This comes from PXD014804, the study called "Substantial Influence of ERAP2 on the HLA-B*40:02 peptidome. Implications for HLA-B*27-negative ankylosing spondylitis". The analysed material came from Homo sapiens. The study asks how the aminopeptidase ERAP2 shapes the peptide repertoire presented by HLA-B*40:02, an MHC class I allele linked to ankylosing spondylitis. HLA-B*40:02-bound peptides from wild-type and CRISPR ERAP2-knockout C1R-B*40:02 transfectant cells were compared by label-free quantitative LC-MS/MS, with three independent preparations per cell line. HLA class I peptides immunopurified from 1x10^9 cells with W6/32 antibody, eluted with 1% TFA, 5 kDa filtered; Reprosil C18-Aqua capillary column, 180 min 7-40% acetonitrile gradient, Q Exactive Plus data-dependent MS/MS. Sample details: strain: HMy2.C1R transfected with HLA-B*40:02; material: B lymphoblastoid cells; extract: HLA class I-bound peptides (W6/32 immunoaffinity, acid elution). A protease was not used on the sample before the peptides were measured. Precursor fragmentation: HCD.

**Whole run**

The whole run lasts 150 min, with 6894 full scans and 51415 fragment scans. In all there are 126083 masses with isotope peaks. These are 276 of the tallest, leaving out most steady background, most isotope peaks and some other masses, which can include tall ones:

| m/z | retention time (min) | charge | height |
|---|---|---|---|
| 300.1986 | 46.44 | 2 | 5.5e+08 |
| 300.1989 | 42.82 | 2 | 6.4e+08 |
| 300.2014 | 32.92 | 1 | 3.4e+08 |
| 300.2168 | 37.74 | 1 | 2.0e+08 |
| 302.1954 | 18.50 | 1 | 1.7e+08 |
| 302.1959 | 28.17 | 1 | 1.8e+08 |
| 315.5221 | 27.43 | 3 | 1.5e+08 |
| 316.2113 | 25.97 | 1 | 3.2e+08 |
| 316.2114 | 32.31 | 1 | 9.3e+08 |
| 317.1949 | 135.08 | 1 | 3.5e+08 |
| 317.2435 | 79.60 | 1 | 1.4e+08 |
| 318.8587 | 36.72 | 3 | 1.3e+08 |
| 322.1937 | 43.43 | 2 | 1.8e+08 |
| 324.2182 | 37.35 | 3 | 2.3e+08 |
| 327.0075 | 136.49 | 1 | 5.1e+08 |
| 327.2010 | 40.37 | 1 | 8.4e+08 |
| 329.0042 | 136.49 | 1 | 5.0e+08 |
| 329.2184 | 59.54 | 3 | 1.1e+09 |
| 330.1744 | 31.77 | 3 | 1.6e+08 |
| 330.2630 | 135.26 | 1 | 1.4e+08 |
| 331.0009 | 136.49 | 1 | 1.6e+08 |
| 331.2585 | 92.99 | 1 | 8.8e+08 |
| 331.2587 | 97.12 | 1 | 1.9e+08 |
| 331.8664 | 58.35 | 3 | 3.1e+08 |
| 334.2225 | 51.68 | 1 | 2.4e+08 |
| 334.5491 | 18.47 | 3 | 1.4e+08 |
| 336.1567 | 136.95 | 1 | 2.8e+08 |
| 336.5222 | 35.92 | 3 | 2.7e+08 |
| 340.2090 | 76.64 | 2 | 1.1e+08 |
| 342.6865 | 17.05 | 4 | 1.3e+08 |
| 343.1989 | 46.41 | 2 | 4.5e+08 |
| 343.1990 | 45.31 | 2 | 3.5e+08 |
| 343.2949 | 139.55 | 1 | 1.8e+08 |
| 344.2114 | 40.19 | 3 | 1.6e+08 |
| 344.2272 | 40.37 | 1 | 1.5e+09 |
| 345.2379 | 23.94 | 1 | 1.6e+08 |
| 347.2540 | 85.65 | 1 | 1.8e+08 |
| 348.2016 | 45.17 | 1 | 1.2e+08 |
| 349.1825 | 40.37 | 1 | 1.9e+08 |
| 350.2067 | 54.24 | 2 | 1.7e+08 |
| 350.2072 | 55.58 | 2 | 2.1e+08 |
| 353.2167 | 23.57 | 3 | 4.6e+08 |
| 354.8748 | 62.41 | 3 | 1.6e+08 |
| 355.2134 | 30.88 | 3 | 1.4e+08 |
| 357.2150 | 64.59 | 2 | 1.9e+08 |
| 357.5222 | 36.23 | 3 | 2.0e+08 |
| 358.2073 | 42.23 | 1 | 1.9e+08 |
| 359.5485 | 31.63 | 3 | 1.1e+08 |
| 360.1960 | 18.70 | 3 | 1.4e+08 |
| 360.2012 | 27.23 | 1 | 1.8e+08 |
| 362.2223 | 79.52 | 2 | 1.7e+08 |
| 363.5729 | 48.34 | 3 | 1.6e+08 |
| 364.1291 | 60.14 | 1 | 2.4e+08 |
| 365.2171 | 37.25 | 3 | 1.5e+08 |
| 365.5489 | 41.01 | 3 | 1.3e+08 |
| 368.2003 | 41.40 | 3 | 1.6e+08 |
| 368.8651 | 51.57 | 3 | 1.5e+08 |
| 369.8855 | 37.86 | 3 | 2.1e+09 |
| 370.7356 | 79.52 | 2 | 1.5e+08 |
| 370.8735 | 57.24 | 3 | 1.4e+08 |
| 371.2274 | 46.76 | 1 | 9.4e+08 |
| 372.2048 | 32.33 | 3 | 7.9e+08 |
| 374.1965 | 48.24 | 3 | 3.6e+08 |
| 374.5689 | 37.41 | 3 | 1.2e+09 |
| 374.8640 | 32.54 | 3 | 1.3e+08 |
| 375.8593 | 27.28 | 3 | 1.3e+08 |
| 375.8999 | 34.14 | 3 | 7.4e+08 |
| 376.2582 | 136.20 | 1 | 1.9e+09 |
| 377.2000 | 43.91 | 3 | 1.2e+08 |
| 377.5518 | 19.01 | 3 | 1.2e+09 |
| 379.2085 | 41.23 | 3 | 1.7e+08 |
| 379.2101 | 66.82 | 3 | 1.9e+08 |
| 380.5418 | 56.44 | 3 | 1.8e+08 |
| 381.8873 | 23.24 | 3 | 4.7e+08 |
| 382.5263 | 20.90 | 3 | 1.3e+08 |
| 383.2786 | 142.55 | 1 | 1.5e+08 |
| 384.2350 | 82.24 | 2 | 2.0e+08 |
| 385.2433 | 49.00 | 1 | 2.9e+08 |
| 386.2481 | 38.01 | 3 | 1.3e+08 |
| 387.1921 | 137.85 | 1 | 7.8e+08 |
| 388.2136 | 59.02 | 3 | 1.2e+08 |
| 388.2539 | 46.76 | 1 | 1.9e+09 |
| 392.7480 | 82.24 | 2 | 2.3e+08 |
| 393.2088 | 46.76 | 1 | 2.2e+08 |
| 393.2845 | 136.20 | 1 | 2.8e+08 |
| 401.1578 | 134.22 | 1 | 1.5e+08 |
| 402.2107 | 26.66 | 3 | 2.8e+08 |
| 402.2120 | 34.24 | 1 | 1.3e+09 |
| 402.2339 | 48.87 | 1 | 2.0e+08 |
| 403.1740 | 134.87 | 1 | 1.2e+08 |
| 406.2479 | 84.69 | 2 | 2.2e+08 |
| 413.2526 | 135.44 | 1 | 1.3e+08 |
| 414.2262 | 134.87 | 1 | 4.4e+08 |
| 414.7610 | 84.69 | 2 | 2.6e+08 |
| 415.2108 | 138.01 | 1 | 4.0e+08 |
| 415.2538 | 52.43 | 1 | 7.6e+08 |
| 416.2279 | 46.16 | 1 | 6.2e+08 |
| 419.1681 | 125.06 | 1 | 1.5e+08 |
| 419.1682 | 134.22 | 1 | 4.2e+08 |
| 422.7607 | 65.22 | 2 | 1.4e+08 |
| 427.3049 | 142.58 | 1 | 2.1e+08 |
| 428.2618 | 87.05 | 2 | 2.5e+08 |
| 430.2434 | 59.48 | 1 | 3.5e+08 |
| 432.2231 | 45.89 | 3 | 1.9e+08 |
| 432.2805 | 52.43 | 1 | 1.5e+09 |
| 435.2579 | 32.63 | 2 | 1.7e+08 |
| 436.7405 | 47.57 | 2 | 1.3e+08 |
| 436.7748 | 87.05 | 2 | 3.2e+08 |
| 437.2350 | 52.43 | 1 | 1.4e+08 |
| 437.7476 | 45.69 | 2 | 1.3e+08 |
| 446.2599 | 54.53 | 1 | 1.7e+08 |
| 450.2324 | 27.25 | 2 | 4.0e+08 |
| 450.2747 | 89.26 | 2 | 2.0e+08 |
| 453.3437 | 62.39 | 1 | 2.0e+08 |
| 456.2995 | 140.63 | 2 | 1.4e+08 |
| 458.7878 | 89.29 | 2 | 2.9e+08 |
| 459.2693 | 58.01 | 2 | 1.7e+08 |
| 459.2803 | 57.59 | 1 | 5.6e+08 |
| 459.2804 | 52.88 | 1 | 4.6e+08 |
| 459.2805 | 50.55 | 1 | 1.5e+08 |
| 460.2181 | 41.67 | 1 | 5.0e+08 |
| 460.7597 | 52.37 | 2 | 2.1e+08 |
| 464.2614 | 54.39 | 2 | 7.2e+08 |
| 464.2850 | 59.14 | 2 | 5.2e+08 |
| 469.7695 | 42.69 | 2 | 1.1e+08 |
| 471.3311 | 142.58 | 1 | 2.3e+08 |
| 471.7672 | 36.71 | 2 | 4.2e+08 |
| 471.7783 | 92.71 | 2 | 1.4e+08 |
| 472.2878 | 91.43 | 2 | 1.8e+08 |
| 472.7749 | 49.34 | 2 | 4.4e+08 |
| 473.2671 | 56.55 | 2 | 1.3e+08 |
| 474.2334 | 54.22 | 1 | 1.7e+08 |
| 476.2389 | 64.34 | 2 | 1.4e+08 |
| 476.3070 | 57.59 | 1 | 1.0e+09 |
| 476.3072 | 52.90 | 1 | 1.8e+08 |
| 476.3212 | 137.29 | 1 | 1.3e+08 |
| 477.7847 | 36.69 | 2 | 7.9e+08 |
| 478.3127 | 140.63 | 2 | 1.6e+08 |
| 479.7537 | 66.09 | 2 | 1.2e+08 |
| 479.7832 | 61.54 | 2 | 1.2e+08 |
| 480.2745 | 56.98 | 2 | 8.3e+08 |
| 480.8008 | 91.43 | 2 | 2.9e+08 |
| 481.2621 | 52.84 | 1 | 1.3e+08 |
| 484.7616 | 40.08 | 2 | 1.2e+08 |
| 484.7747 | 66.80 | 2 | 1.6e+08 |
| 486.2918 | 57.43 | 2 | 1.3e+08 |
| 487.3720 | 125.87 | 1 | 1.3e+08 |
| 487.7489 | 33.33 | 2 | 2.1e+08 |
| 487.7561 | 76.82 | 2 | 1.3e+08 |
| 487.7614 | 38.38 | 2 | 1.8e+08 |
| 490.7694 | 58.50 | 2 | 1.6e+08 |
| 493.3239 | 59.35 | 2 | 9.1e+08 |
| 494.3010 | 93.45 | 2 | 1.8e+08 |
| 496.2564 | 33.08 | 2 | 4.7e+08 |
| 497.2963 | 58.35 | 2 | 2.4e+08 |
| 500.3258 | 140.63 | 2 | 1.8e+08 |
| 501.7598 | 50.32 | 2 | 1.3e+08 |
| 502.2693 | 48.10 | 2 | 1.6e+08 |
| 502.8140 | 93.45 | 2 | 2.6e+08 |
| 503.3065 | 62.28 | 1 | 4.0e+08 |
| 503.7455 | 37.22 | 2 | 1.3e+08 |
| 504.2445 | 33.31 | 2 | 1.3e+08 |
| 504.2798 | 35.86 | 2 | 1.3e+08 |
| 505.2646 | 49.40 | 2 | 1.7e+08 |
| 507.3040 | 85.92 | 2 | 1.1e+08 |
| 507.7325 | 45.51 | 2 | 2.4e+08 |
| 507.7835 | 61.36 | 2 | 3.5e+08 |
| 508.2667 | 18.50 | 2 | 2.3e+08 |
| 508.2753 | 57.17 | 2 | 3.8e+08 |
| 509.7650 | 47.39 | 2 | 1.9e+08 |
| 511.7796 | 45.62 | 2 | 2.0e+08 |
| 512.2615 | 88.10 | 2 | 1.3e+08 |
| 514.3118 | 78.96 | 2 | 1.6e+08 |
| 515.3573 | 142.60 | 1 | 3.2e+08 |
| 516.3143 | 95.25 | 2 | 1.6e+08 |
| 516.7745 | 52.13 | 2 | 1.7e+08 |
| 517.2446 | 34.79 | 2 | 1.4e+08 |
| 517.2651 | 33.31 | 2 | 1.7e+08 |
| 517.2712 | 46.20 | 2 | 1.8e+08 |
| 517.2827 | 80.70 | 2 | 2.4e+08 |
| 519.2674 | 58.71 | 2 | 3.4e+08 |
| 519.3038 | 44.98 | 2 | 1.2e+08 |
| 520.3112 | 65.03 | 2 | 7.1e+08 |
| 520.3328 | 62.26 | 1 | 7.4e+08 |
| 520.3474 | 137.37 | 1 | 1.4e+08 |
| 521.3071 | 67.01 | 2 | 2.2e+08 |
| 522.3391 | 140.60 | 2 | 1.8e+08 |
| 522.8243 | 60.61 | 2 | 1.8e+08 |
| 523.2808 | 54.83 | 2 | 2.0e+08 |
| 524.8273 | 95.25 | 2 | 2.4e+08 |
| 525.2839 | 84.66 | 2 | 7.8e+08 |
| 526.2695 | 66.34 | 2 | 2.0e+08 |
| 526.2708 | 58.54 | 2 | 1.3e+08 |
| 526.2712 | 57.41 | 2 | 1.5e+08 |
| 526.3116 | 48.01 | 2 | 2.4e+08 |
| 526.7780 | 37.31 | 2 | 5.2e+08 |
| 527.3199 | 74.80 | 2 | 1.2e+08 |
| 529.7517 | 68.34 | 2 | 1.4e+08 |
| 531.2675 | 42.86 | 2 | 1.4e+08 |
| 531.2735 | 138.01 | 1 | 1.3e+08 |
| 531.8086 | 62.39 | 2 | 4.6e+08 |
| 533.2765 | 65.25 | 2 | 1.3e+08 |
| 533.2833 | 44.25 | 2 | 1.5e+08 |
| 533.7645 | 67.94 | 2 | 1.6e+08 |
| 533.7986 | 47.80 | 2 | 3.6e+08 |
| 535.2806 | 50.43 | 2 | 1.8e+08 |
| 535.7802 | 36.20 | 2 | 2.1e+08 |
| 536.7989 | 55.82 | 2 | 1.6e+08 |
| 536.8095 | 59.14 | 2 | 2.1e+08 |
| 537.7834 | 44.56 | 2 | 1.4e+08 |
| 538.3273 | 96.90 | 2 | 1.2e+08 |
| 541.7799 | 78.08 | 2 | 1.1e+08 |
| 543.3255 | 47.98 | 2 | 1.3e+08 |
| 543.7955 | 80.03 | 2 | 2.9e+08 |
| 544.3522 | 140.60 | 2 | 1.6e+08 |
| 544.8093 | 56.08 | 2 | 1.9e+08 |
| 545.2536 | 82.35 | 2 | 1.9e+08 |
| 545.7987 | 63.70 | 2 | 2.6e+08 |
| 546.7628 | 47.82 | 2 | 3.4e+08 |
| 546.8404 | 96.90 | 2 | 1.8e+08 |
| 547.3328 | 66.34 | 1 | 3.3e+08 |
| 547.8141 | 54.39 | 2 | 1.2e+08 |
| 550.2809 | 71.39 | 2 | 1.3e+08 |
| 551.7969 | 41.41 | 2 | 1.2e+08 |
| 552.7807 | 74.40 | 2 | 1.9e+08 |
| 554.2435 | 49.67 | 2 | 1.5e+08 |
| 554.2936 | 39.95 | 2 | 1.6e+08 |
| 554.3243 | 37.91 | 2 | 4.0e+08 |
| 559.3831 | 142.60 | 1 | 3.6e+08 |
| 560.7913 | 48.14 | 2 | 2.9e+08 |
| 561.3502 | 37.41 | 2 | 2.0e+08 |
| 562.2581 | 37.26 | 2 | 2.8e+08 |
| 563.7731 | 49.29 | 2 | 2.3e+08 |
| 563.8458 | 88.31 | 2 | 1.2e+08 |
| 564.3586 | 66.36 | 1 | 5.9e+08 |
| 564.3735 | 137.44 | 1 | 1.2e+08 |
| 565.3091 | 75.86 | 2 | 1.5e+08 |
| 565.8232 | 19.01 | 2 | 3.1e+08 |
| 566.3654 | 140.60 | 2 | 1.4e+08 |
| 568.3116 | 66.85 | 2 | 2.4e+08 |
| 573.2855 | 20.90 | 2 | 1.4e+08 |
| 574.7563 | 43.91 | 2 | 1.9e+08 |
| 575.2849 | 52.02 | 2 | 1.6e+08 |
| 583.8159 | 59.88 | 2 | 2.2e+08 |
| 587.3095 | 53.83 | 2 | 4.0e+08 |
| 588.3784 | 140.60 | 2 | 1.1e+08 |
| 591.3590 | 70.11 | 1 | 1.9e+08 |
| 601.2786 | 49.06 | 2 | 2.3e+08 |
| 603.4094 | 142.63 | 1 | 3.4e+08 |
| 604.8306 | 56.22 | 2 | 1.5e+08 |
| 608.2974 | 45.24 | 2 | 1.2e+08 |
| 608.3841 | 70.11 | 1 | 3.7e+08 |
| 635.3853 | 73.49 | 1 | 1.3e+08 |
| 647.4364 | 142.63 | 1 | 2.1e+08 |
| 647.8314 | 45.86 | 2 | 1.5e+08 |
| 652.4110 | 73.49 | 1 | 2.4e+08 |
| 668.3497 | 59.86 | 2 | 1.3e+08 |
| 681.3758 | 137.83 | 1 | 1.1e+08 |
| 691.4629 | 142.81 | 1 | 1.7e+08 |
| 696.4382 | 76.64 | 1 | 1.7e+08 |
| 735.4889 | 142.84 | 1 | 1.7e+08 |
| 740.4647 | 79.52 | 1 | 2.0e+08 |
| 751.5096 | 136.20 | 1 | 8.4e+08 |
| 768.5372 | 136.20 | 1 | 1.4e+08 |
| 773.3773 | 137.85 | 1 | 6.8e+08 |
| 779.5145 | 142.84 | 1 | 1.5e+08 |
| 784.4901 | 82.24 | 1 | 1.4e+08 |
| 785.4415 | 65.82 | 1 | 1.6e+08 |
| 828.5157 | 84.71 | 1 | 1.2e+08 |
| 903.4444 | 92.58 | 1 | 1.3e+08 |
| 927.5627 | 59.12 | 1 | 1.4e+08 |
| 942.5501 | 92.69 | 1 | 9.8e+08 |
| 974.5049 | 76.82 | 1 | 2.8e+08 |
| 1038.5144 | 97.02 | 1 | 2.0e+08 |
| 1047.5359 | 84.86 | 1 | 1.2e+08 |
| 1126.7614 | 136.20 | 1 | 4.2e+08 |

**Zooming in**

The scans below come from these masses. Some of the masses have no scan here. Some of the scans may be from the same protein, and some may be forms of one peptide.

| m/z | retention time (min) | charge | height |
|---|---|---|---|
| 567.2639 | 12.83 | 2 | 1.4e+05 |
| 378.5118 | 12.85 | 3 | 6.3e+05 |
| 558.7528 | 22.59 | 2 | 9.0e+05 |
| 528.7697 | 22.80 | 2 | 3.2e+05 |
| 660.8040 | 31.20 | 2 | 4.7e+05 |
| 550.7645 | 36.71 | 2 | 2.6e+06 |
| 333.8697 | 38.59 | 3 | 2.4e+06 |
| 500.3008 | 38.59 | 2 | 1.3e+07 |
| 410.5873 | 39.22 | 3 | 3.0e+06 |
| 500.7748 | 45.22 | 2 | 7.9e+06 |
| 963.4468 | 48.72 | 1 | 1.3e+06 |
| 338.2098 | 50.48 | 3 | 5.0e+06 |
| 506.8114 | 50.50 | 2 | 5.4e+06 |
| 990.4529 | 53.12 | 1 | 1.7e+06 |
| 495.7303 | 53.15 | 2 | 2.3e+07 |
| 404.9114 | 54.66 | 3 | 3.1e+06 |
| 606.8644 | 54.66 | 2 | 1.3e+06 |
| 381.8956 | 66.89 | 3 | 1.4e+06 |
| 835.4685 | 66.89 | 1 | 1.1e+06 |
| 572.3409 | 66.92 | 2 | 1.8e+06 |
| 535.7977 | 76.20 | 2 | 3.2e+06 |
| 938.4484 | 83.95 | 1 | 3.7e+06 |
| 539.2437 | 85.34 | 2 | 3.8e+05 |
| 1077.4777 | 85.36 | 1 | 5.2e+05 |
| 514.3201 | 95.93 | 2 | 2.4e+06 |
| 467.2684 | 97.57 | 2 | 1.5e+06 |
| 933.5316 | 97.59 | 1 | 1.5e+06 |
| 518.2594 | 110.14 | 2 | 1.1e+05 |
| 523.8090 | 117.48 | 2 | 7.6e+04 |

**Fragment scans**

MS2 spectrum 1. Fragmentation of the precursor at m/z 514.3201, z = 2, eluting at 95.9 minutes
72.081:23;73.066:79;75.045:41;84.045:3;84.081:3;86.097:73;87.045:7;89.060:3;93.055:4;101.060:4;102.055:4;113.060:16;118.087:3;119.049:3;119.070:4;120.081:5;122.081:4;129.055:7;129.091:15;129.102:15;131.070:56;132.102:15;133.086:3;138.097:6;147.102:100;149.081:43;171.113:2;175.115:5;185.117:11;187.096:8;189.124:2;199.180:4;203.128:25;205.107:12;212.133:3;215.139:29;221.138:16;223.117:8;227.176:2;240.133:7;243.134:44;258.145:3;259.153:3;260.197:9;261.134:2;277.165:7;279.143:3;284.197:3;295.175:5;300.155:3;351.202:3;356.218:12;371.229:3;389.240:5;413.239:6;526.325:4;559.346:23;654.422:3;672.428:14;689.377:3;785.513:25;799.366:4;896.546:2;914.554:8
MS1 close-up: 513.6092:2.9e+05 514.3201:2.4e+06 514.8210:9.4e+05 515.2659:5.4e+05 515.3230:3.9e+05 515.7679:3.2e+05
Ions assigned: [(84.045, "E-H2O immonium"), (84.081, "K-NH3 immonium"), (86.097, "L/I immonium"), (102.055, "E immonium"), (132.102, "y1"), (215.139, "a2"), (243.134, "b2"), (260.197, "y2"), (284.197, "LLG internal"), (300.155, "GLE internal"), (356.218, "b3"), (371.229, "y3-H2O"), (389.240, "y3"), (413.239, "ELLG internal"), (526.325, "b5"), (559.346, "y5"), (654.422, "y6-H2O"), (672.428, "y6"), (785.513, "y7"), (896.546, "b8"), (914.554, "y8")]
Possible peptides:
1. LELLGLEKL (confidence 75%)
2. LEILGLEKI (confidence 15%)
Protein: Splicing regulator SDE2 (SDE2, Q6IQ49) (or a close relative)

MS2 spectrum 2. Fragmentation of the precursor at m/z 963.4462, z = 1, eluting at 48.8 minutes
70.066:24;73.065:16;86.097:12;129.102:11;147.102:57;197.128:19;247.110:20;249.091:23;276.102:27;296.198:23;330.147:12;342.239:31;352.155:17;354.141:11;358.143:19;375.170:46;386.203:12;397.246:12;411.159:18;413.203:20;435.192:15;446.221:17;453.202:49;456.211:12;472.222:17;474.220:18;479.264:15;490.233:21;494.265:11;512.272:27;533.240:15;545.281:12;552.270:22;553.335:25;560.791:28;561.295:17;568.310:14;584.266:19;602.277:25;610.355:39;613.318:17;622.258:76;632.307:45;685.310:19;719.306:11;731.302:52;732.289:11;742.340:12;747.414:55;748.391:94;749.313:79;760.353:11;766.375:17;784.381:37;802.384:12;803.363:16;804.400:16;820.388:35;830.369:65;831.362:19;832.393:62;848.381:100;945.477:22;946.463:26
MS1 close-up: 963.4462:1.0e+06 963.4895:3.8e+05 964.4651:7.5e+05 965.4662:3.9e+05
Ions assigned: [(70.066, "P immonium"), (86.097, "L/I immonium"), (197.128, "y2-H2O"), (375.170, "QM(ox)V internal"), (386.203, "SGIQ internal"), (446.221, "a5"), (456.211, "b5-H2O"), (472.222, "y4-H2O"), (474.220, "b5"), (490.233, "y4"), (584.266, "b6-H2O"), (602.277, "b6"), (685.310, "b7-CH4SO"), (731.302, "b7-H2O"), (732.289, "b7-NH3"), (749.313, "b7"), (784.381, "b8-CH4SO"), (820.388, "a8"), (830.369, "b8-H2O"), (831.362, "b8-NH3"), (848.381, "b8")]
Possible peptides:
1. SESGIQM(ox)VP (confidence 99%)
Protein: Exosome complex component CSL4 (EXOSC1, Q9Y3B2)
Likely co-fragmented peptide: SEHGPNPIL (1+), giving y3 342.239, b3 354.141, b4 411.159, y5 553.335, y6 610.355, b6 622.258, b7 719.306, y7 747.414, b8 832.393

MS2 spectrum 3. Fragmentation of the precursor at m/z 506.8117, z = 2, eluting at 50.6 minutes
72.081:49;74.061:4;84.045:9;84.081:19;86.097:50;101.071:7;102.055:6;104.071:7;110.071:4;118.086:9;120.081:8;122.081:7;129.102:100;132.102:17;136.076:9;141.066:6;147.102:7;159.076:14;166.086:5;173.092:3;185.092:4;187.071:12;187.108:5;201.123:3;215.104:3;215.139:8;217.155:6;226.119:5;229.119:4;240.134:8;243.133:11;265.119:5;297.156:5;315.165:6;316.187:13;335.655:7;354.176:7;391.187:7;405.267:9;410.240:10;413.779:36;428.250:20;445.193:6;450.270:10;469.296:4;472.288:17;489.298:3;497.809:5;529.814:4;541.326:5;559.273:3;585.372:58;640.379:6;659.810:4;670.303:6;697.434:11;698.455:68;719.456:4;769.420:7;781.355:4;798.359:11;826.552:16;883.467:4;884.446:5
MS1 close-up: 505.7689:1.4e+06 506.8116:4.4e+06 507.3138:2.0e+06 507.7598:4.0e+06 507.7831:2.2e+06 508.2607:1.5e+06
Ions assigned: [(84.045, "E-H2O immonium"), (84.081, "K-NH3 immonium"), (86.097, "L/I immonium"), (102.055, "E immonium"), (132.102, "y1"), (159.076, "a2"), (185.092, "PS internal"), (187.071, "b2"), (201.123, "y2-H2O"), (297.156, "b3-H2O"), (315.165, "b3"), (316.187, "y3"), (405.267, "y7-NH3(2+)"), (410.240, "b4-H2O"), (413.779, "y7(2+)"), (428.250, "b4"), (469.296, "y8-H2O(2+)"), (472.288, "y4"), (497.809, "parent-H2O(2+)"), (585.372, "y5"), (697.434, "b6"), (698.455, "y6"), (826.552, "y7")]
Possible peptides:
1. GEKLLRPSL (confidence 99%)
Protein: Solute carrier family 12 member 2 (SLC12A2, P55011)

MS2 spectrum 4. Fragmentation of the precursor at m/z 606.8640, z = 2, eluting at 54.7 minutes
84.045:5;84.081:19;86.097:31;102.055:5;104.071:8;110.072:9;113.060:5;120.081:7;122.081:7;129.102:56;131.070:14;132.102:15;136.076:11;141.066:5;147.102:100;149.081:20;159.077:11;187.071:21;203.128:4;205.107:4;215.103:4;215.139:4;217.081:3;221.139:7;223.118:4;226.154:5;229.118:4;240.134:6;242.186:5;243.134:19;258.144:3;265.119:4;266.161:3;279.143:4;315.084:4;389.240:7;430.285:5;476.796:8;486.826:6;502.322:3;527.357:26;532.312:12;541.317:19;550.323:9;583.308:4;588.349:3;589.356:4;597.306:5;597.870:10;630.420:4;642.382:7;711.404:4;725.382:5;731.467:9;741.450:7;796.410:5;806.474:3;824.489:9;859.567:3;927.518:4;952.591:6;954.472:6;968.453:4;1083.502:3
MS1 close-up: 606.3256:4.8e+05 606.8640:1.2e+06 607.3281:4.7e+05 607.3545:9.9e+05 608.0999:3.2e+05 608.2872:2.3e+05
Ions assigned: [(84.045, "a1"), (84.081, "K-NH3 immonium"), (86.097, "L/I immonium"), (102.055, "E immonium"), (132.102, "y1"), (243.134, "y2-H2O"), (389.240, "y3"), (430.285, "y7(2+)"), (476.796, "b8(2+)"), (486.826, "y8(2+)"), (502.322, "y4"), (532.312, "b9-H2O(2+)"), (541.317, "b9(2+)"), (583.308, "b5"), (630.420, "y5"), (711.404, "b6"), (731.467, "y6"), (806.474, "b7-H2O"), (824.489, "b7"), (859.567, "y7"), (952.591, "b8")]
Possible peptides:
1. (pyro)-QEIKTKIKEL (confidence 98%)
Protein: Heat shock protein 105 kDa (HSPH1, Q92598)

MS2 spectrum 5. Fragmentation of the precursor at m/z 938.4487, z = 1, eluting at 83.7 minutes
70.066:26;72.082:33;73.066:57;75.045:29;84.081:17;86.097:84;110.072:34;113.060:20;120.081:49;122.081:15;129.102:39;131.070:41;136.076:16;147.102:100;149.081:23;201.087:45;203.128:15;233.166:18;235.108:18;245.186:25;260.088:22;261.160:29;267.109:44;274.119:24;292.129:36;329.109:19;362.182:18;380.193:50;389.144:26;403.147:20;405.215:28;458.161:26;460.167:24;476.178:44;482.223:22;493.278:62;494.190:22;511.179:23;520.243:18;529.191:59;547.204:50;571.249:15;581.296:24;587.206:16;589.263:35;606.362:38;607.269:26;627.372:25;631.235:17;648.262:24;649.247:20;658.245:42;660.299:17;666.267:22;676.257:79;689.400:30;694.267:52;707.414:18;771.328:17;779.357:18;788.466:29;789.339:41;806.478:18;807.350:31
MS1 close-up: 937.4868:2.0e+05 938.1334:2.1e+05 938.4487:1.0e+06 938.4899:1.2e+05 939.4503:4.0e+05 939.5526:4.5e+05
Ions assigned: [(86.097, "L/I immonium"), (120.081, "F immonium"), (201.087, "b2"), (245.186, "y2"), (260.088, "SDG internal"), (274.119, "GSF-H2O internal"), (292.129, "GSF internal"), (403.147, "b4"), (405.215, "GSFL internal"), (460.167, "b5"), (529.191, "b6-H2O"), (547.204, "b6"), (676.257, "b7-H2O"), (694.267, "b7"), (779.357, "a8"), (789.339, "b8-H2O"), (807.350, "b8")]
Possible peptides:
1. AESDGSFLL (confidence 99%)
Protein: Mitochondrial inner membrane m-AAA protease component AFG3L2 (AFG3L2, Q9Y4W6)

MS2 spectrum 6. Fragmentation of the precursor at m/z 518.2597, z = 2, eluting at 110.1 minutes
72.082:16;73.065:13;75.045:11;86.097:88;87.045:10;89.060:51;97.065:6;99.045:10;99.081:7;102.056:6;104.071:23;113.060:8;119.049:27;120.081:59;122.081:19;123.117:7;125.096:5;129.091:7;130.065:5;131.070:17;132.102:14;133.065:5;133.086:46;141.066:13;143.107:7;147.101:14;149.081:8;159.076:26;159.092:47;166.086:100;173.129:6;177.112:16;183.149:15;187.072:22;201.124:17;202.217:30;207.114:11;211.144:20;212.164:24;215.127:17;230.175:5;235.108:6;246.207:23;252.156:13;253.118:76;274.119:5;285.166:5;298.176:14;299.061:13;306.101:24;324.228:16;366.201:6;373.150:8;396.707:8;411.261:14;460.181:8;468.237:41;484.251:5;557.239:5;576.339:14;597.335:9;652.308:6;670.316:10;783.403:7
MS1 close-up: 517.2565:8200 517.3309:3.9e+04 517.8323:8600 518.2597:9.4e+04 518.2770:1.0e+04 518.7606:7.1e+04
Ions assigned: [(86.097, "L/I immonium"), (102.056, "E immonium"), (120.081, "F immonium"), (159.076, "a2"), (159.092, "W immonium"), (166.086, "y1"), (173.129, "LS-CO internal"), (183.149, "PI-CO internal"), (187.072, "b2"), (201.124, "LS internal"), (211.144, "PI internal"), (235.108, "y2-H2O"), (253.118, "y2"), (274.119, "WS internal"), (298.176, "SPI internal"), (324.228, "PIL internal"), (366.201, "y3"), (373.150, "b3"), (411.261, "SPIL internal"), (460.181, "b4"), (484.251, "WSPI internal"), (557.239, "b5"), (576.339, "y5"), (652.308, "b6-H2O"), (670.316, "b6"), (783.403, "b7")]
Possible peptides:
1. GEWSPILSF (confidence 99%)
Protein: Interleukin-27 receptor subunit alpha (IL27RA, Q6UWB1)

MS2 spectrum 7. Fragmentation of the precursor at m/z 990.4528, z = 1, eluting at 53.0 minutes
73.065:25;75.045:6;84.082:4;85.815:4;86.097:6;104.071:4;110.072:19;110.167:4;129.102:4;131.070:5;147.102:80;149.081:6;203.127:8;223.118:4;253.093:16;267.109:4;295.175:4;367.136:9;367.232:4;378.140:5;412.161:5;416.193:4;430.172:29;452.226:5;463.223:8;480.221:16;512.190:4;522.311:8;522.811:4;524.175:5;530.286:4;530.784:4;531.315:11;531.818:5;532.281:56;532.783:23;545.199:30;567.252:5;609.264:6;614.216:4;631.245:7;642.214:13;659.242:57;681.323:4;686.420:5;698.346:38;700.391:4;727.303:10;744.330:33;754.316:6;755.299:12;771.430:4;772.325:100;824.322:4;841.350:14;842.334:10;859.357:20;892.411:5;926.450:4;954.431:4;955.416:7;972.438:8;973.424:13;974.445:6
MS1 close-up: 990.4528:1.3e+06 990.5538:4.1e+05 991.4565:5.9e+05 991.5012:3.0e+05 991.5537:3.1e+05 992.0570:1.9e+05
Ions assigned: [(86.097, "L/I immonium"), (110.072, "H immonium"), (253.093, "HD internal"), (267.109, "EH internal"), (367.136, "HDN internal"), (430.172, "b3"), (480.221, "HDNI internal"), (545.199, "b4"), (631.245, "a5"), (642.214, "b5-NH3"), (659.242, "b5"), (681.323, "y6-NH3"), (698.346, "y6"), (744.330, "a6"), (754.316, "b6-H2O"), (755.299, "b6-NH3"), (772.325, "b6"), (841.350, "b7-H2O"), (842.334, "b7-NH3"), (859.357, "b7"), (972.438, "parent-H2O"), (973.424, "parent-NH3")]
Possible peptides:
1. YEHDNISL (confidence 99%)
Protein: U3 small nucleolar RNA-associated protein 4 homolog (UTP4, Q969X6)

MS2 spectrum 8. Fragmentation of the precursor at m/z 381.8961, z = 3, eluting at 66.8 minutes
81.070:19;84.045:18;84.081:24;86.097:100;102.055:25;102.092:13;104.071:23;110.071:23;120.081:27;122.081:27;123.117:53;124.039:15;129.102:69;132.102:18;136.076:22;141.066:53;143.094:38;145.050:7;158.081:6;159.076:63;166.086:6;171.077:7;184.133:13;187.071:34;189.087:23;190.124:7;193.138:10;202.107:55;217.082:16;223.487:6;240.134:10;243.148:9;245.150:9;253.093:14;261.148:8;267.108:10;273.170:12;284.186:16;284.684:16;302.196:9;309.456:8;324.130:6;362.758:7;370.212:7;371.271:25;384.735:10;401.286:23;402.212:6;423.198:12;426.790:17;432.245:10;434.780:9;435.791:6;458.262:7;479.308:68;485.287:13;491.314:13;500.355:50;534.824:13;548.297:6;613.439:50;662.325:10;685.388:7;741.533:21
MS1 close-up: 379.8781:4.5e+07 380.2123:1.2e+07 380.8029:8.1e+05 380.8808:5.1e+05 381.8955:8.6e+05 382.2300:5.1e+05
Ions assigned: [(84.045, "E-H2O immonium"), (84.081, "K-NH3 immonium"), (86.097, "L/I immonium"), (102.055, "E immonium"), (132.102, "y1"), (159.076, "a2"), (187.071, "b2"), (362.758, "y6-NH3(2+)"), (371.271, "y6(2+)"), (401.286, "y3"), (426.790, "y7-H2O(2+)"), (435.791, "y7(2+)"), (458.262, "SEKL internal"), (479.308, "y8(2+)"), (500.355, "y4"), (534.824, "y9-H2O(2+)"), (613.439, "y5"), (741.533, "y6")]
Possible peptides:
1. GESEKLVRLL (confidence 99%)
Protein: Katanin p60 ATPase-containing subunit A-like 1 (KATNAL1, Q9BW62) (or a close relative)

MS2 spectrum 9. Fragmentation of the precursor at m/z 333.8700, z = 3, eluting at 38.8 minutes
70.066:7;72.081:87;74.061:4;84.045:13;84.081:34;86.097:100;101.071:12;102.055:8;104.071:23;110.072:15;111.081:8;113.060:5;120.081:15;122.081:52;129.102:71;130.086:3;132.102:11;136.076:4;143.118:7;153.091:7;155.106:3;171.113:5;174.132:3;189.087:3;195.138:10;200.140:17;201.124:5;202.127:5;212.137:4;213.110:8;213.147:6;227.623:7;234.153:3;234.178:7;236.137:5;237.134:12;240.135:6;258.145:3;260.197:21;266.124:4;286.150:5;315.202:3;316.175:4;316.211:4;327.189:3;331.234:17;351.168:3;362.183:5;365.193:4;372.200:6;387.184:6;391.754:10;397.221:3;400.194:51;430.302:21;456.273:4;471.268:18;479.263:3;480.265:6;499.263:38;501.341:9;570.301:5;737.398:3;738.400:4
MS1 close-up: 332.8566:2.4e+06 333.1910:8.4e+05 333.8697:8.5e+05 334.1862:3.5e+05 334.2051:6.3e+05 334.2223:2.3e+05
Ions assigned: [(72.081, "V immonium"), (84.045, "E-H2O immonium"), (84.081, "K-NH3 immonium"), (86.097, "L/I immonium"), (102.055, "E immonium"), (132.102, "y1"), (143.118, "VA-CO internal"), (171.113, "VA internal"), (200.140, "AK internal"), (260.197, "y2"), (286.150, "b2"), (331.234, "y3"), (372.200, "a3"), (400.194, "b3"), (430.302, "y4"), (471.268, "a4"), (499.263, "b4"), (501.341, "y5"), (570.301, "b5")]
Possible peptides:
1. RENVAVAKL (confidence 99%)
Protein: Splicing regulator SDE2 (SDE2, Q6IQ49)

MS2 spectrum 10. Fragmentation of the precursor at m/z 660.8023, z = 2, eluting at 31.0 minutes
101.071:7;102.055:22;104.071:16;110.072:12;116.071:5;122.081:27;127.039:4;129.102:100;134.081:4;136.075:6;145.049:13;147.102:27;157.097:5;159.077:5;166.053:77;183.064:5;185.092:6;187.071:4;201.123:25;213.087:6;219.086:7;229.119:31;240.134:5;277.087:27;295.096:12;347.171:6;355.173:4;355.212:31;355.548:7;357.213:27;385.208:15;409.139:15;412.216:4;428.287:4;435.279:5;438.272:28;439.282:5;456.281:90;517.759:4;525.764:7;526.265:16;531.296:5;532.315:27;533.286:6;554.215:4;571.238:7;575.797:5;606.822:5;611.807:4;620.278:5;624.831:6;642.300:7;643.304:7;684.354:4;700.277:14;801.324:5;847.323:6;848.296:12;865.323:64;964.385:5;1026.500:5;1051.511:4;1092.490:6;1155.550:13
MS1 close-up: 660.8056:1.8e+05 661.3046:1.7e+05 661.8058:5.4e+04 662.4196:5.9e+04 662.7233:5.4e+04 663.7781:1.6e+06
Ions assigned: [(102.055, "E immonium"), (166.053, "y1"), (201.123, "a2"), (229.119, "b2"), (277.087, "y2-H2O"), (295.096, "y2"), (357.213, "b3"), (409.139, "y3"), (428.287, "a4"), (438.272, "b4-H2O"), (456.281, "b4"), (571.238, "PTEEN internal"), (700.277, "PTEENE internal"), (801.324, "y7-CH4SO"), (848.296, "y7-NH3"), (865.323, "y7"), (964.385, "y8"), (1026.500, "b9"), (1092.490, "y9"), (1155.550, "b10")]
Possible peptides:
1. VEKVPTEENEM(ox) (confidence 99%)
Protein: Heat shock protein 105 kDa (HSPH1, Q92598)

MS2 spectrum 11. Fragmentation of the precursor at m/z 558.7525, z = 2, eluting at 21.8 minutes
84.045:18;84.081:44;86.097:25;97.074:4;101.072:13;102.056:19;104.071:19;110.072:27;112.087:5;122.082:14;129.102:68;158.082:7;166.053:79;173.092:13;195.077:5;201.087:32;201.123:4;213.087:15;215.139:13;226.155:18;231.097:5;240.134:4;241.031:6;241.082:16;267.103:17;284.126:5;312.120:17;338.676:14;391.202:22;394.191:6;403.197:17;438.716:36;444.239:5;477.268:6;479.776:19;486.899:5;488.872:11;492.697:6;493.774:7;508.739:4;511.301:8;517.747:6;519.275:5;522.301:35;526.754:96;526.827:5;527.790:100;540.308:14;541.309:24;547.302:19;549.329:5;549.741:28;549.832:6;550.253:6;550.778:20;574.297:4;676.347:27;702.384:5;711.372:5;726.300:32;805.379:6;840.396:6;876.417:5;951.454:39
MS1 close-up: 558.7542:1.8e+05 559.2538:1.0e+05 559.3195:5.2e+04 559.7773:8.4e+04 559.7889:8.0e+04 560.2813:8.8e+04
Ions assigned: [(84.045, "a1"), (84.081, "K-NH3 immonium"), (101.072, "Q immonium"), (102.056, "E immonium"), (112.087, "R-NH3 immonium"), (166.053, "y1"), (213.087, "a2"), (241.082, "b2"), (284.126, "a3"), (312.120, "b3"), (338.676, "y5(2+)"), (391.202, "y3"), (394.191, "y6-H2O(2+)"), (403.197, "y6(2+)"), (438.716, "y7(2+)"), (511.301, "ERPK internal"), (526.754, "parent-CH4SO(2+)"), (547.302, "y4"), (676.347, "y5"), (726.300, "b6"), (805.379, "y6"), (876.417, "y7"), (951.454, "b8")]
Possible peptides:
1. (pyro)-QEAEERPKM(ox) (confidence 99%)
Protein: Heat shock protein 105 kDa (HSPH1, Q92598)

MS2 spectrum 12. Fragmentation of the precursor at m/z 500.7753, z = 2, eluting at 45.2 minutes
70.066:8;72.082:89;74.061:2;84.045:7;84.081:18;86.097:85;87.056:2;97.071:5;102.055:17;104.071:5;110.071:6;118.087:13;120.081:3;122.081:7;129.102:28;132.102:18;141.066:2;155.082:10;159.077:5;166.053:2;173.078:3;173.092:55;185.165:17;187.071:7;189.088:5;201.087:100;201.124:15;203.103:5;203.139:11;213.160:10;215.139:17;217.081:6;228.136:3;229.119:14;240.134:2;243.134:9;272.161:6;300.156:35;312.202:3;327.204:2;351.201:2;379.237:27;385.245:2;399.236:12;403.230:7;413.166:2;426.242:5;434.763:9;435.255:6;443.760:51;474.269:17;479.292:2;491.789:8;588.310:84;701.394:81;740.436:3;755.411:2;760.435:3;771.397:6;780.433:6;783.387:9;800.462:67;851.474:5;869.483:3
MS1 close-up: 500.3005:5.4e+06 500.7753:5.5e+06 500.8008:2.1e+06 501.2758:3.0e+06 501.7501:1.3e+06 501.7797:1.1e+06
Ions assigned: [(72.082, "V immonium"), (84.045, "E-H2O immonium"), (86.097, "L/I immonium"), (87.056, "N immonium"), (102.055, "E immonium"), (118.087, "y1"), (173.092, "a2"), (185.165, "VI-CO internal"), (201.087, "b2"), (213.160, "VI internal"), (228.136, "IN internal"), (229.119, "y2-H2O"), (272.161, "a3"), (300.156, "b3"), (327.204, "VIN internal"), (351.201, "y6(2+)"), (403.230, "y3"), (474.269, "y4"), (588.310, "y5"), (701.394, "y6"), (800.462, "y7")]
Possible peptides:
1. AEVINAREV (confidence 99%)
Protein: Glutathione hydrolase 1 proenzyme (GGT1, P19440) (or a close relative)

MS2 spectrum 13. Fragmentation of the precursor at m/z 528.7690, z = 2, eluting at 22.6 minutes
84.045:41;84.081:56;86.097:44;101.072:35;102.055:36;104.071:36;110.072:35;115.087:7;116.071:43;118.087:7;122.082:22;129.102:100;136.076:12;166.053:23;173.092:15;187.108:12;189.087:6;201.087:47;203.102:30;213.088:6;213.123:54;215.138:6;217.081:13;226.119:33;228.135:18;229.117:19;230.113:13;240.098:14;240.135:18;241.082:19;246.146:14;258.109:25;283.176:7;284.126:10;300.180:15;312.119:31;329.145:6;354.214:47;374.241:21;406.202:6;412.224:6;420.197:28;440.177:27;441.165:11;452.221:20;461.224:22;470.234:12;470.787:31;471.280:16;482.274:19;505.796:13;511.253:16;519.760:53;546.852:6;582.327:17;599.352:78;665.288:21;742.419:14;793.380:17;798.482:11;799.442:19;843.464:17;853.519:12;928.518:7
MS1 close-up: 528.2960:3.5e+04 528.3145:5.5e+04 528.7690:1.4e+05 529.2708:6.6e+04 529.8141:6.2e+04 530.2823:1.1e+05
Ions assigned: [(84.045, "E-H2O immonium"), (84.081, "K-NH3 immonium"), (101.072, "a1"), (102.055, "E immonium"), (118.087, "y1"), (228.135, "y2-H2O"), (229.117, "y2-NH3"), (230.113, "a2"), (240.098, "b2-H2O"), (241.082, "b2-NH3"), (246.146, "y2"), (258.109, "b2"), (300.180, "y5(2+)"), (312.119, "b3-NH3"), (329.145, "b3"), (354.214, "PQK internal"), (374.241, "y3"), (406.202, "b7(2+)"), (440.177, "b4-H2O"), (441.165, "b4-NH3"), (461.224, "b8-H2O(2+)"), (470.234, "b8(2+)"), (482.274, "PQKQ internal"), (519.760, "parent-H2O(2+)"), (582.327, "y5-NH3"), (599.352, "y5"), (665.288, "b6-H2O"), (793.380, "b7-H2O")]
Possible peptides:
1. QEAEPQKQV (confidence 99%)
Protein: Cip1-interacting zinc finger protein (CIZ1, Q9ULV3)

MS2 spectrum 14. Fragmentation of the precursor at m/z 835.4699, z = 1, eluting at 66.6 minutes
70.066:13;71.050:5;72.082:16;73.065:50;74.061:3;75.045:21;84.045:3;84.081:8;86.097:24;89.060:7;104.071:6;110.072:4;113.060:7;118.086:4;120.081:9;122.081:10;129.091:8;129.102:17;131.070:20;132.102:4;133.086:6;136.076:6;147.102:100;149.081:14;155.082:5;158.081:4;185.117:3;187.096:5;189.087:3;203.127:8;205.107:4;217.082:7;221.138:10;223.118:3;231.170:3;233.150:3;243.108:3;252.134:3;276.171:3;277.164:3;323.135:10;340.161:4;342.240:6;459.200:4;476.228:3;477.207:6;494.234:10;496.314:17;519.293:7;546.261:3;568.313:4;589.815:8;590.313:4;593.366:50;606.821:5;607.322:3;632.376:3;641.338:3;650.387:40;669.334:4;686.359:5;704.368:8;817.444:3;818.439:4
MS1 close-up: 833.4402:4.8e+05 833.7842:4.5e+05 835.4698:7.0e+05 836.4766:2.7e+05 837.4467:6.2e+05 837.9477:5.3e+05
Ions assigned: [(70.066, "P immonium"), (84.045, "Q-NH3 immonium"), (86.097, "L/I immonium"), (132.102, "y1"), (243.108, "b3"), (252.134, "GPP internal"), (323.135, "b4-NH3"), (340.161, "b4"), (342.240, "y3"), (476.228, "b6-H2O"), (477.207, "b6-NH3"), (494.234, "b6"), (496.314, "y5"), (593.366, "y6"), (650.387, "y7"), (686.359, "b8-H2O"), (704.368, "b8"), (818.439, "parent-NH3")]
Possible peptides:
1. GQGPPGPIL (confidence 99%)
Protein: Interleukin-27 receptor subunit alpha (IL27RA, Q6UWB1)

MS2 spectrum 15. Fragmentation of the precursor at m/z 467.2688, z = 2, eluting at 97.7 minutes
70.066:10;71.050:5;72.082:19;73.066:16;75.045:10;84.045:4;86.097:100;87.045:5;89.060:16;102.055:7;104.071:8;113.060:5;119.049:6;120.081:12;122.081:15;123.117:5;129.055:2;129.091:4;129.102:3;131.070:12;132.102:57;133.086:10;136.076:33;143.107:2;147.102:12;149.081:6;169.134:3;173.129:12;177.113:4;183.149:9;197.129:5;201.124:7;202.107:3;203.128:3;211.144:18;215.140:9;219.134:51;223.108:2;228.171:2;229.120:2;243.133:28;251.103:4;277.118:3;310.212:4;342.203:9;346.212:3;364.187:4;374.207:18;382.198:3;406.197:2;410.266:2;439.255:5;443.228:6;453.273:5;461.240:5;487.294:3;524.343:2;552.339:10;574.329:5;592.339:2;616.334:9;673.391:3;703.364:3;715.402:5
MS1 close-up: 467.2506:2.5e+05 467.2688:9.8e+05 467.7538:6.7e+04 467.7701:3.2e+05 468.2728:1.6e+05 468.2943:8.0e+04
Ions assigned: [(70.066, "P immonium"), (72.082, "V immonium"), (84.045, "E-H2O immonium"), (86.097, "L/I immonium"), (102.055, "E immonium"), (132.102, "y1"), (136.076, "Y immonium"), (169.134, "VP-CO internal"), (183.149, "PL-CO internal"), (197.129, "VP internal"), (201.124, "y2-H2O"), (211.144, "PL internal"), (215.140, "a2"), (219.134, "y2"), (223.108, "YS-CO internal"), (229.120, "EV internal"), (243.133, "b2"), (251.103, "YS internal"), (310.212, "VPL internal"), (342.203, "b3"), (364.187, "y3-H2O"), (374.207, "PLY internal"), (382.198, "y3"), (439.255, "b4"), (461.240, "PLYS internal"), (524.343, "a5"), (552.339, "b5"), (574.329, "y5-H2O"), (592.339, "y5"), (673.391, "y6-H2O"), (715.402, "b6")]
Possible peptides:
1. IEVPLYSL (confidence 99%)
Protein: Heat shock protein 105 kDa (HSPH1, Q92598)

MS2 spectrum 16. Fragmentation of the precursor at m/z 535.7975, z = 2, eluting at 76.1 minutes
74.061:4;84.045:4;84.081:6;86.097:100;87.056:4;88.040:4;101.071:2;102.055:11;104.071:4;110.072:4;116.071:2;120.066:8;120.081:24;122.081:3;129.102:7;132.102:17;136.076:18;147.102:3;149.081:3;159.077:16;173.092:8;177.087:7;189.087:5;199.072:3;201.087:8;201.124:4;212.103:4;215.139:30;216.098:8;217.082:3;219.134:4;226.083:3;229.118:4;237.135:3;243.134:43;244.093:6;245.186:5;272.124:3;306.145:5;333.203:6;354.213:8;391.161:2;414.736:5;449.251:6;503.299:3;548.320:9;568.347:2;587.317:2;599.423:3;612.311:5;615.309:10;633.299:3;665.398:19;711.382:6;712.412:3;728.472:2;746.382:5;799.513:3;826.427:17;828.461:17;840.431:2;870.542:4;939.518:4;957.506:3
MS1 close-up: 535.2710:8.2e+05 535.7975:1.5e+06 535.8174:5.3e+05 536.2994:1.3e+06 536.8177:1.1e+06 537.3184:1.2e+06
Ions assigned: [(74.061, "T immonium"), (84.045, "E-H2O immonium"), (86.097, "L/I immonium"), (102.055, "E immonium"), (110.072, "H immonium"), (136.076, "Y immonium"), (215.139, "a2"), (237.135, "HV internal"), (243.134, "b2"), (333.203, "y6(2+)"), (354.213, "y3"), (414.736, "y7(2+)"), (449.251, "PTLH internal"), (548.320, "PTLHV internal"), (568.347, "y5"), (665.398, "y6"), (828.461, "y7"), (957.506, "y8")]
Possible peptides:
1. IEYPTLHVV (confidence 99%)
Protein: Box C/D snoRNA protein 1 (ZNHIT6, Q9NWK9)

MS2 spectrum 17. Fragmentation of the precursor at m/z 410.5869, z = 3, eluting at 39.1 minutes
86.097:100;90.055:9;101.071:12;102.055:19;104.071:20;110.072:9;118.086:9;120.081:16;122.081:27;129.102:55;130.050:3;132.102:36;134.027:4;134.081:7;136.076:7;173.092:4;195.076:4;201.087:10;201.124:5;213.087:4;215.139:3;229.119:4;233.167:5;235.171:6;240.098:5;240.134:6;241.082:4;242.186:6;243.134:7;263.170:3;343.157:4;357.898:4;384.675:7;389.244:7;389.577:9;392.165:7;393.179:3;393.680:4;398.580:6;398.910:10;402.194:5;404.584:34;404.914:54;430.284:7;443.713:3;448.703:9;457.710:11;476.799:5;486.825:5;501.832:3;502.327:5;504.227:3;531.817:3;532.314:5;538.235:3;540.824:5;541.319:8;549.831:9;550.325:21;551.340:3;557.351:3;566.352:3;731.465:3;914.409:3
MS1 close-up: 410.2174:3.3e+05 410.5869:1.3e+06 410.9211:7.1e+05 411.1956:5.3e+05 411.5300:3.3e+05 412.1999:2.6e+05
Compared with scan 4, the neutral mass is about 17.03 Da heavier. Recurring here: scan 4's y1, y3, y4, y6, y7(2+) and y8(2+). Moved by the same mass, divided by the ion's charge: that scan's b9(2+) to 549.831.
Ions assigned: [(86.097, "L/I immonium"), (101.071, "a1"), (102.055, "E immonium"), (132.102, "y1"), (240.098, "b2-H2O"), (241.082, "b2-NH3"), (242.186, "IK internal"), (243.134, "y2-H2O"), (389.244, "y3"), (404.584, "parent-H2O(3+)"), (404.914, "parent-NH3(3+)"), (430.284, "y7(2+)"), (476.799, "b8-NH3(2+)"), (486.825, "y8(2+)"), (502.327, "y4"), (540.824, "b9-H2O(2+)"), (541.319, "b9-NH3(2+)"), (549.831, "b9(2+)"), (551.340, "y9(2+)"), (731.465, "y6")]
Possible peptides:
1. QEIKTKIKEL (confidence 99%)
Protein: Heat shock protein 105 kDa (HSPH1, Q92598)

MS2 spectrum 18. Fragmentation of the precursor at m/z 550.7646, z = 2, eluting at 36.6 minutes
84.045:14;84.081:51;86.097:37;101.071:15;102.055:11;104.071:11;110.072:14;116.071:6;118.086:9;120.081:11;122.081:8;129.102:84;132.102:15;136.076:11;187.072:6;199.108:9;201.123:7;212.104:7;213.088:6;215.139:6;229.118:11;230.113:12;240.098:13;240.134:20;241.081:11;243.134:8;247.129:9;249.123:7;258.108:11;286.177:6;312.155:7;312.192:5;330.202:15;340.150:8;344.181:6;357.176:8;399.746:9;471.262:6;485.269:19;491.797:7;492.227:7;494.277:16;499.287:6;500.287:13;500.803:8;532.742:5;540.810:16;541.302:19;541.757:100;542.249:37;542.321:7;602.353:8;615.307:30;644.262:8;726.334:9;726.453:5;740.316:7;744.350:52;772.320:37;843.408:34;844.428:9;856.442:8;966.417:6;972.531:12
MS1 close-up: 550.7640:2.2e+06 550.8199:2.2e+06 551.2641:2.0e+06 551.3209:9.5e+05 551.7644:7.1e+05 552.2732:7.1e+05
Ions assigned: [(84.045, "E-H2O immonium"), (101.071, "a1"), (102.055, "E immonium"), (118.086, "y1"), (229.118, "y2-H2O"), (230.113, "a2"), (240.098, "b2-H2O"), (241.081, "b2-NH3"), (247.129, "y2"), (258.108, "b2"), (340.150, "b3-NH3"), (344.181, "y3"), (357.176, "b3"), (492.227, "b8(2+)"), (500.287, "y4"), (541.757, "parent-H2O(2+)"), (542.249, "parent-NH3(2+)"), (615.307, "y5"), (726.334, "y6-H2O"), (740.316, "b6-NH3"), (744.350, "y6"), (966.417, "b8-NH3")]
Possible peptides:
1. QEVEDRPEV (confidence 99%)
Protein: Box C/D snoRNA protein 1 (ZNHIT6, Q9NWK9)
Likely co-fragmented peptide: KELQKVQDI (2+), giving y1 132.102, b4 499.287, y5 602.353, b6 726.453, y8 972.531

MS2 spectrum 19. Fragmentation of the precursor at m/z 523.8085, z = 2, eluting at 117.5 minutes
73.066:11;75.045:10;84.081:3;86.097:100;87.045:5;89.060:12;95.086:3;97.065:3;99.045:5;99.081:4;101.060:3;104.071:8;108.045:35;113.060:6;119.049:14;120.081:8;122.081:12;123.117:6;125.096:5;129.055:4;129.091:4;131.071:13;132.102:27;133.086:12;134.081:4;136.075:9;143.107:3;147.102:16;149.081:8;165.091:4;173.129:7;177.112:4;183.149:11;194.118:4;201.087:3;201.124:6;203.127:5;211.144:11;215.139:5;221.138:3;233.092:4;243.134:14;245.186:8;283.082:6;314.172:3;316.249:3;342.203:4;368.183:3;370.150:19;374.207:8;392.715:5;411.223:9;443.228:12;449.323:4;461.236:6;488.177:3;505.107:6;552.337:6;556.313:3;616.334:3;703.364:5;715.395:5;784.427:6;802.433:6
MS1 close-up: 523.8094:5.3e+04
Compared with scan 15, the neutral mass is about 113.08 Da heavier. The peaks in common include that scan's b2, b3, b5, b6 and y1.
Ions assigned: [(86.097, "L/I immonium"), (132.102, "y1"), (136.075, "Y immonium"), (215.139, "a2"), (243.134, "b2"), (245.186, "y2"), (342.203, "b3"), (374.207, "PLY internal"), (461.236, "PLYS internal"), (552.337, "b5"), (715.395, "b6"), (784.427, "b7-H2O"), (802.433, "b7")]
Possible peptides:
1. IEVPLYSLL (confidence 99%)
Protein: Heat shock protein 105 kDa (HSPH1, Q92598)

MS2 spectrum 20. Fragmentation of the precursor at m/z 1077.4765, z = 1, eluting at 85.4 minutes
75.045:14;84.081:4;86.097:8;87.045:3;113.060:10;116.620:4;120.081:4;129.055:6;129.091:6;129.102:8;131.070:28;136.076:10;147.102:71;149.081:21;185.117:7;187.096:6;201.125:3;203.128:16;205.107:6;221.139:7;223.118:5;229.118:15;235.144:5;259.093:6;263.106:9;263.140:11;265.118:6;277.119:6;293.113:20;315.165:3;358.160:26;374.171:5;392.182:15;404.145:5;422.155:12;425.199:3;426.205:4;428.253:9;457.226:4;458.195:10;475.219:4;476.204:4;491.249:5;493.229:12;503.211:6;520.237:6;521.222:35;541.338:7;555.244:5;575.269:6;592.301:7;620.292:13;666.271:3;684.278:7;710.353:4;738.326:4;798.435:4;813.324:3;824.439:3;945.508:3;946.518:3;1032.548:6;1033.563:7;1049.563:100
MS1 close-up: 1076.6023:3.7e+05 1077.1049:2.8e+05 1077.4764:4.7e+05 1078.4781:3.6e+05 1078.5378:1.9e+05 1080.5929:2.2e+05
Ions assigned: [(120.081, "F immonium"), (136.076, "Y immonium"), (201.125, "a2"), (229.118, "b2"), (277.119, "y2-H2O"), (358.160, "b3"), (458.195, "y3"), (493.229, "a4"), (503.211, "b4-H2O"), (521.222, "b4"), (592.301, "a5"), (620.292, "b5")]
Possible peptides:
1. VEEYVYEF (confidence 98%)
Protein: Heat shock protein 105 kDa (HSPH1, Q92598)
Likely co-fragmented peptide: GEKIIQEFL (1+), giving b3 315.165, b4 428.253, b5 541.338, b7 798.435, b8 945.508

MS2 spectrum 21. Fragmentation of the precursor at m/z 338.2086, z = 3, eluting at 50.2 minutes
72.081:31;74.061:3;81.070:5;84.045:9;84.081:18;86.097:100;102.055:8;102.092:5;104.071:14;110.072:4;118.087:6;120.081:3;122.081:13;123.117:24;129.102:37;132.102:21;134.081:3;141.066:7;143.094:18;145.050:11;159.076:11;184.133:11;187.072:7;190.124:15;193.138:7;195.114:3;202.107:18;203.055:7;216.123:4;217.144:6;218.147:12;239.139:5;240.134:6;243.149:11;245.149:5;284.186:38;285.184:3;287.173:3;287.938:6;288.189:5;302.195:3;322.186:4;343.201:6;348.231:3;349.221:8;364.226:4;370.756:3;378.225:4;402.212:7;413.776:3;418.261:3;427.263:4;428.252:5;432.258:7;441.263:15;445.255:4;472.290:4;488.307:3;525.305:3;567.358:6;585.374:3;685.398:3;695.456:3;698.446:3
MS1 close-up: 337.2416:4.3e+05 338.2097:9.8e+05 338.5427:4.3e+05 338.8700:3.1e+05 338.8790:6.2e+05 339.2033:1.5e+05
The same neutral mass as scan 3, at another charge and at about the same time. Shared peaks include scan 3's b2, b4, y1, y4, y5, y6 and y7(2+).
Ions assigned: [(84.045, "E-H2O immonium"), (84.081, "K-NH3 immonium"), (86.097, "L/I immonium"), (102.055, "E immonium"), (132.102, "y1"), (159.076, "a2"), (187.072, "b2"), (284.186, "y5-H2O(2+)"), (287.173, "a3"), (349.221, "b6(2+)"), (413.776, "y7(2+)"), (428.252, "b4"), (432.258, "b8-H2O(2+)"), (441.263, "b8(2+)"), (472.290, "y4"), (567.358, "y5-H2O"), (585.374, "y5"), (698.446, "y6")]
Possible peptides:
1. GEKLLRPSL (confidence 99%)
Protein: Solute carrier family 12 member 2 (SLC12A2, P55011)

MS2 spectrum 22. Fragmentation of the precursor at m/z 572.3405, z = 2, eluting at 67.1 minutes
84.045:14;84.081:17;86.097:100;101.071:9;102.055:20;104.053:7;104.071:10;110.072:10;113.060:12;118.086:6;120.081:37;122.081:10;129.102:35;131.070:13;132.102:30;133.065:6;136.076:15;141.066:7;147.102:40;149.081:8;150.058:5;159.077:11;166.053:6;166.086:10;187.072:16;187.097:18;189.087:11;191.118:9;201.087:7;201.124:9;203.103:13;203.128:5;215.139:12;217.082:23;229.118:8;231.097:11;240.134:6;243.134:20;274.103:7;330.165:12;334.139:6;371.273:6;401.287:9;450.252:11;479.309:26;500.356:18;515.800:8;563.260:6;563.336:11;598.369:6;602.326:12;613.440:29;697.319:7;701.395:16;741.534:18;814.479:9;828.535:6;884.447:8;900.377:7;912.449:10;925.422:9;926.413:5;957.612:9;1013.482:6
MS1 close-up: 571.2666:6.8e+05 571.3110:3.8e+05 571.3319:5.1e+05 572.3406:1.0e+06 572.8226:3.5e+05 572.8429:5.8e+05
The same neutral mass as scan 8, in a different charge state and at about the same time. Shared peaks include scan 8's b2, y1, y3, y4, y5, y6, y6(2+) and y8(2+).
Ions assigned: [(84.045, "E-H2O immonium"), (84.081, "K-NH3 immonium"), (86.097, "L/I immonium"), (102.055, "E immonium"), (132.102, "y1"), (159.077, "a2"), (187.072, "b2"), (274.103, "b3"), (371.273, "y6(2+)"), (401.287, "y3"), (450.252, "b8(2+)"), (479.309, "y8(2+)"), (500.356, "y4"), (563.336, "parent-H2O(2+)"), (613.440, "y5"), (741.534, "y6"), (957.612, "y8")]
Possible peptides:
1. GESEKLVRLL (confidence 99%)
Protein: Katanin p60 ATPase-containing subunit A-like 1 (KATNAL1, Q9BW62) (or a close relative)

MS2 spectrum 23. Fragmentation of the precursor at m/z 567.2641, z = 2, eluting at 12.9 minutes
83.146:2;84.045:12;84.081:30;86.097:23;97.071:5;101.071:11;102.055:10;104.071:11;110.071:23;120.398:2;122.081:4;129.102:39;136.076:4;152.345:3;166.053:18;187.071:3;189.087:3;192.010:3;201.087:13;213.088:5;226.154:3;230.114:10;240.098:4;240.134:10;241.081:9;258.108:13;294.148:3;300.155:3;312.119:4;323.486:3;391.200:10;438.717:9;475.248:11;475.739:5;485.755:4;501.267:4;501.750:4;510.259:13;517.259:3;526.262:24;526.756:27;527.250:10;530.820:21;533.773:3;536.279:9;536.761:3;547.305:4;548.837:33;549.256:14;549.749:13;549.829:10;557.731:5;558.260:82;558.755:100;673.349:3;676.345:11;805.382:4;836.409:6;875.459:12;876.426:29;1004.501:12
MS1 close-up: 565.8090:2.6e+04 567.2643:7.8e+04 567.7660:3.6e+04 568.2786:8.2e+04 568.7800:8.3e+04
Relative to scan 11, this peptide measures about 17.02 Da heavier. The peaks in common include that scan's y1, y3, y4, y5, y6, y7 and y7(2+). Moved by the same mass: that scan's b2 to 258.108.
Ions assigned: [(84.045, "E-H2O immonium"), (84.081, "K-NH3 immonium"), (101.071, "a1"), (102.055, "E immonium"), (166.053, "y1"), (201.087, "EA internal"), (226.154, "PK internal"), (230.114, "a2"), (240.098, "b2-H2O"), (241.081, "b2-NH3"), (258.108, "b2"), (294.148, "y2"), (312.119, "b3-NH3"), (391.200, "y3"), (438.717, "y7(2+)"), (475.739, "b8-H2O(2+)"), (547.305, "y4"), (558.260, "parent-H2O(2+)"), (558.755, "parent-NH3(2+)"), (676.345, "y5"), (805.382, "y6"), (876.426, "y7")]
Possible peptides:
1. QEAEERPKM(ox) (confidence 99%)
Protein: Heat shock protein 105 kDa (HSPH1, Q92598)

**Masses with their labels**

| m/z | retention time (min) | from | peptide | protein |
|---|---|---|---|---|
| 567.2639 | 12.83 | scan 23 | QEAEERPKM(ox) | HSPH1 |
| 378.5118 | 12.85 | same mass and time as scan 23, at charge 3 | QEAEERPKM(ox) | HSPH1 |
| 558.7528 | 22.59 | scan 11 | (pyro)-QEAEERPKM(ox) | HSPH1 |
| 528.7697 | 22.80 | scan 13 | QEAEPQKQV | CIZ1 |
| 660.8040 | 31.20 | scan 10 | VEKVPTEENEM(ox) | HSPH1 |
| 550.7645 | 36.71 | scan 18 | QEVEDRPEV | ZNHIT6 |
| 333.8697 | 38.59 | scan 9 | RENVAVAKL | SDE2 |
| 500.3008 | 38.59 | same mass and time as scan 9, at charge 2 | RENVAVAKL | SDE2 |
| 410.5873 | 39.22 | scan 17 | QEIKTKIKEL | HSPH1 |
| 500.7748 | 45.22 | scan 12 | AEVINAREV | GGT1 (or a close relative) |
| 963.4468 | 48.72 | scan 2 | SESGIQM(ox)VP | EXOSC1 |
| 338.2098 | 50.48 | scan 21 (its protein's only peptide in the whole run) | GEKLLRPSL | SLC12A2 (rests on one peptide) |
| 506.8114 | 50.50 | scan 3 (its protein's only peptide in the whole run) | GEKLLRPSL | SLC12A2 (rests on one peptide) |
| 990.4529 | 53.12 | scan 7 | YEHDNISL | UTP4 |
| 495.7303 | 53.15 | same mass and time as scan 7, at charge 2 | YEHDNISL | UTP4 |
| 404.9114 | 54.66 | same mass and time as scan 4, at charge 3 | (pyro)-QEIKTKIKEL | HSPH1 |
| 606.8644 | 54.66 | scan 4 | (pyro)-QEIKTKIKEL | HSPH1 |
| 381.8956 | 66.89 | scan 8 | GESEKLVRLL | KATNAL1 (or a close relative) |
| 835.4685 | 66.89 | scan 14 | GQGPPGPIL | IL27RA |
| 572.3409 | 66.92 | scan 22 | GESEKLVRLL | KATNAL1 (or a close relative) |
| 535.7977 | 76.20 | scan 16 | IEYPTLHVV | ZNHIT6 |
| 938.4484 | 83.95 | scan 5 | AESDGSFLL | AFG3L2 |
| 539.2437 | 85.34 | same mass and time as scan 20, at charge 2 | VEEYVYEF | HSPH1 |
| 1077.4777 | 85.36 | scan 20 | VEEYVYEF | HSPH1 |
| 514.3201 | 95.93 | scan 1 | LELLGLEKL (I or L uncertain) | SDE2 (or a close relative) |
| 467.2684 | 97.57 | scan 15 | IEVPLYSL | HSPH1 |
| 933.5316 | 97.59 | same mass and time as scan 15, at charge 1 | IEVPLYSL | HSPH1 |
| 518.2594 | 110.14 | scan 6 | GEWSPILSF | IL27RA |
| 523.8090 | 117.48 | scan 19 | IEVPLYSLL | HSPH1 |

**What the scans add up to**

- Scans 1 and 9: 2 peptides of Splicing regulator SDE2 (SDE2, Q6IQ49). These scans cover residues 362-370 and 396-404 of its 451 residues. 1 of the peptides could also come from a close relative.
- Scans 4, 10, 11, 15, 17, 19, 20 and 23: 6 peptides of Heat shock protein 105 kDa (HSPH1, Q92598). These scans cover residues 317-325, 498-508, 638-645, 707-715 and 783-792 of its 858 residues.
- Scans 6 and 14: 2 peptides of Interleukin-27 receptor subunit alpha (IL27RA, Q6UWB1). These scans cover residues 218-226 and 496-504 of its 636 residues.
- Scans 16 and 18: 2 peptides of Box C/D snoRNA protein 1 (ZNHIT6, Q9NWK9). These scans cover residues 99-107 and 436-444 of its 470 residues.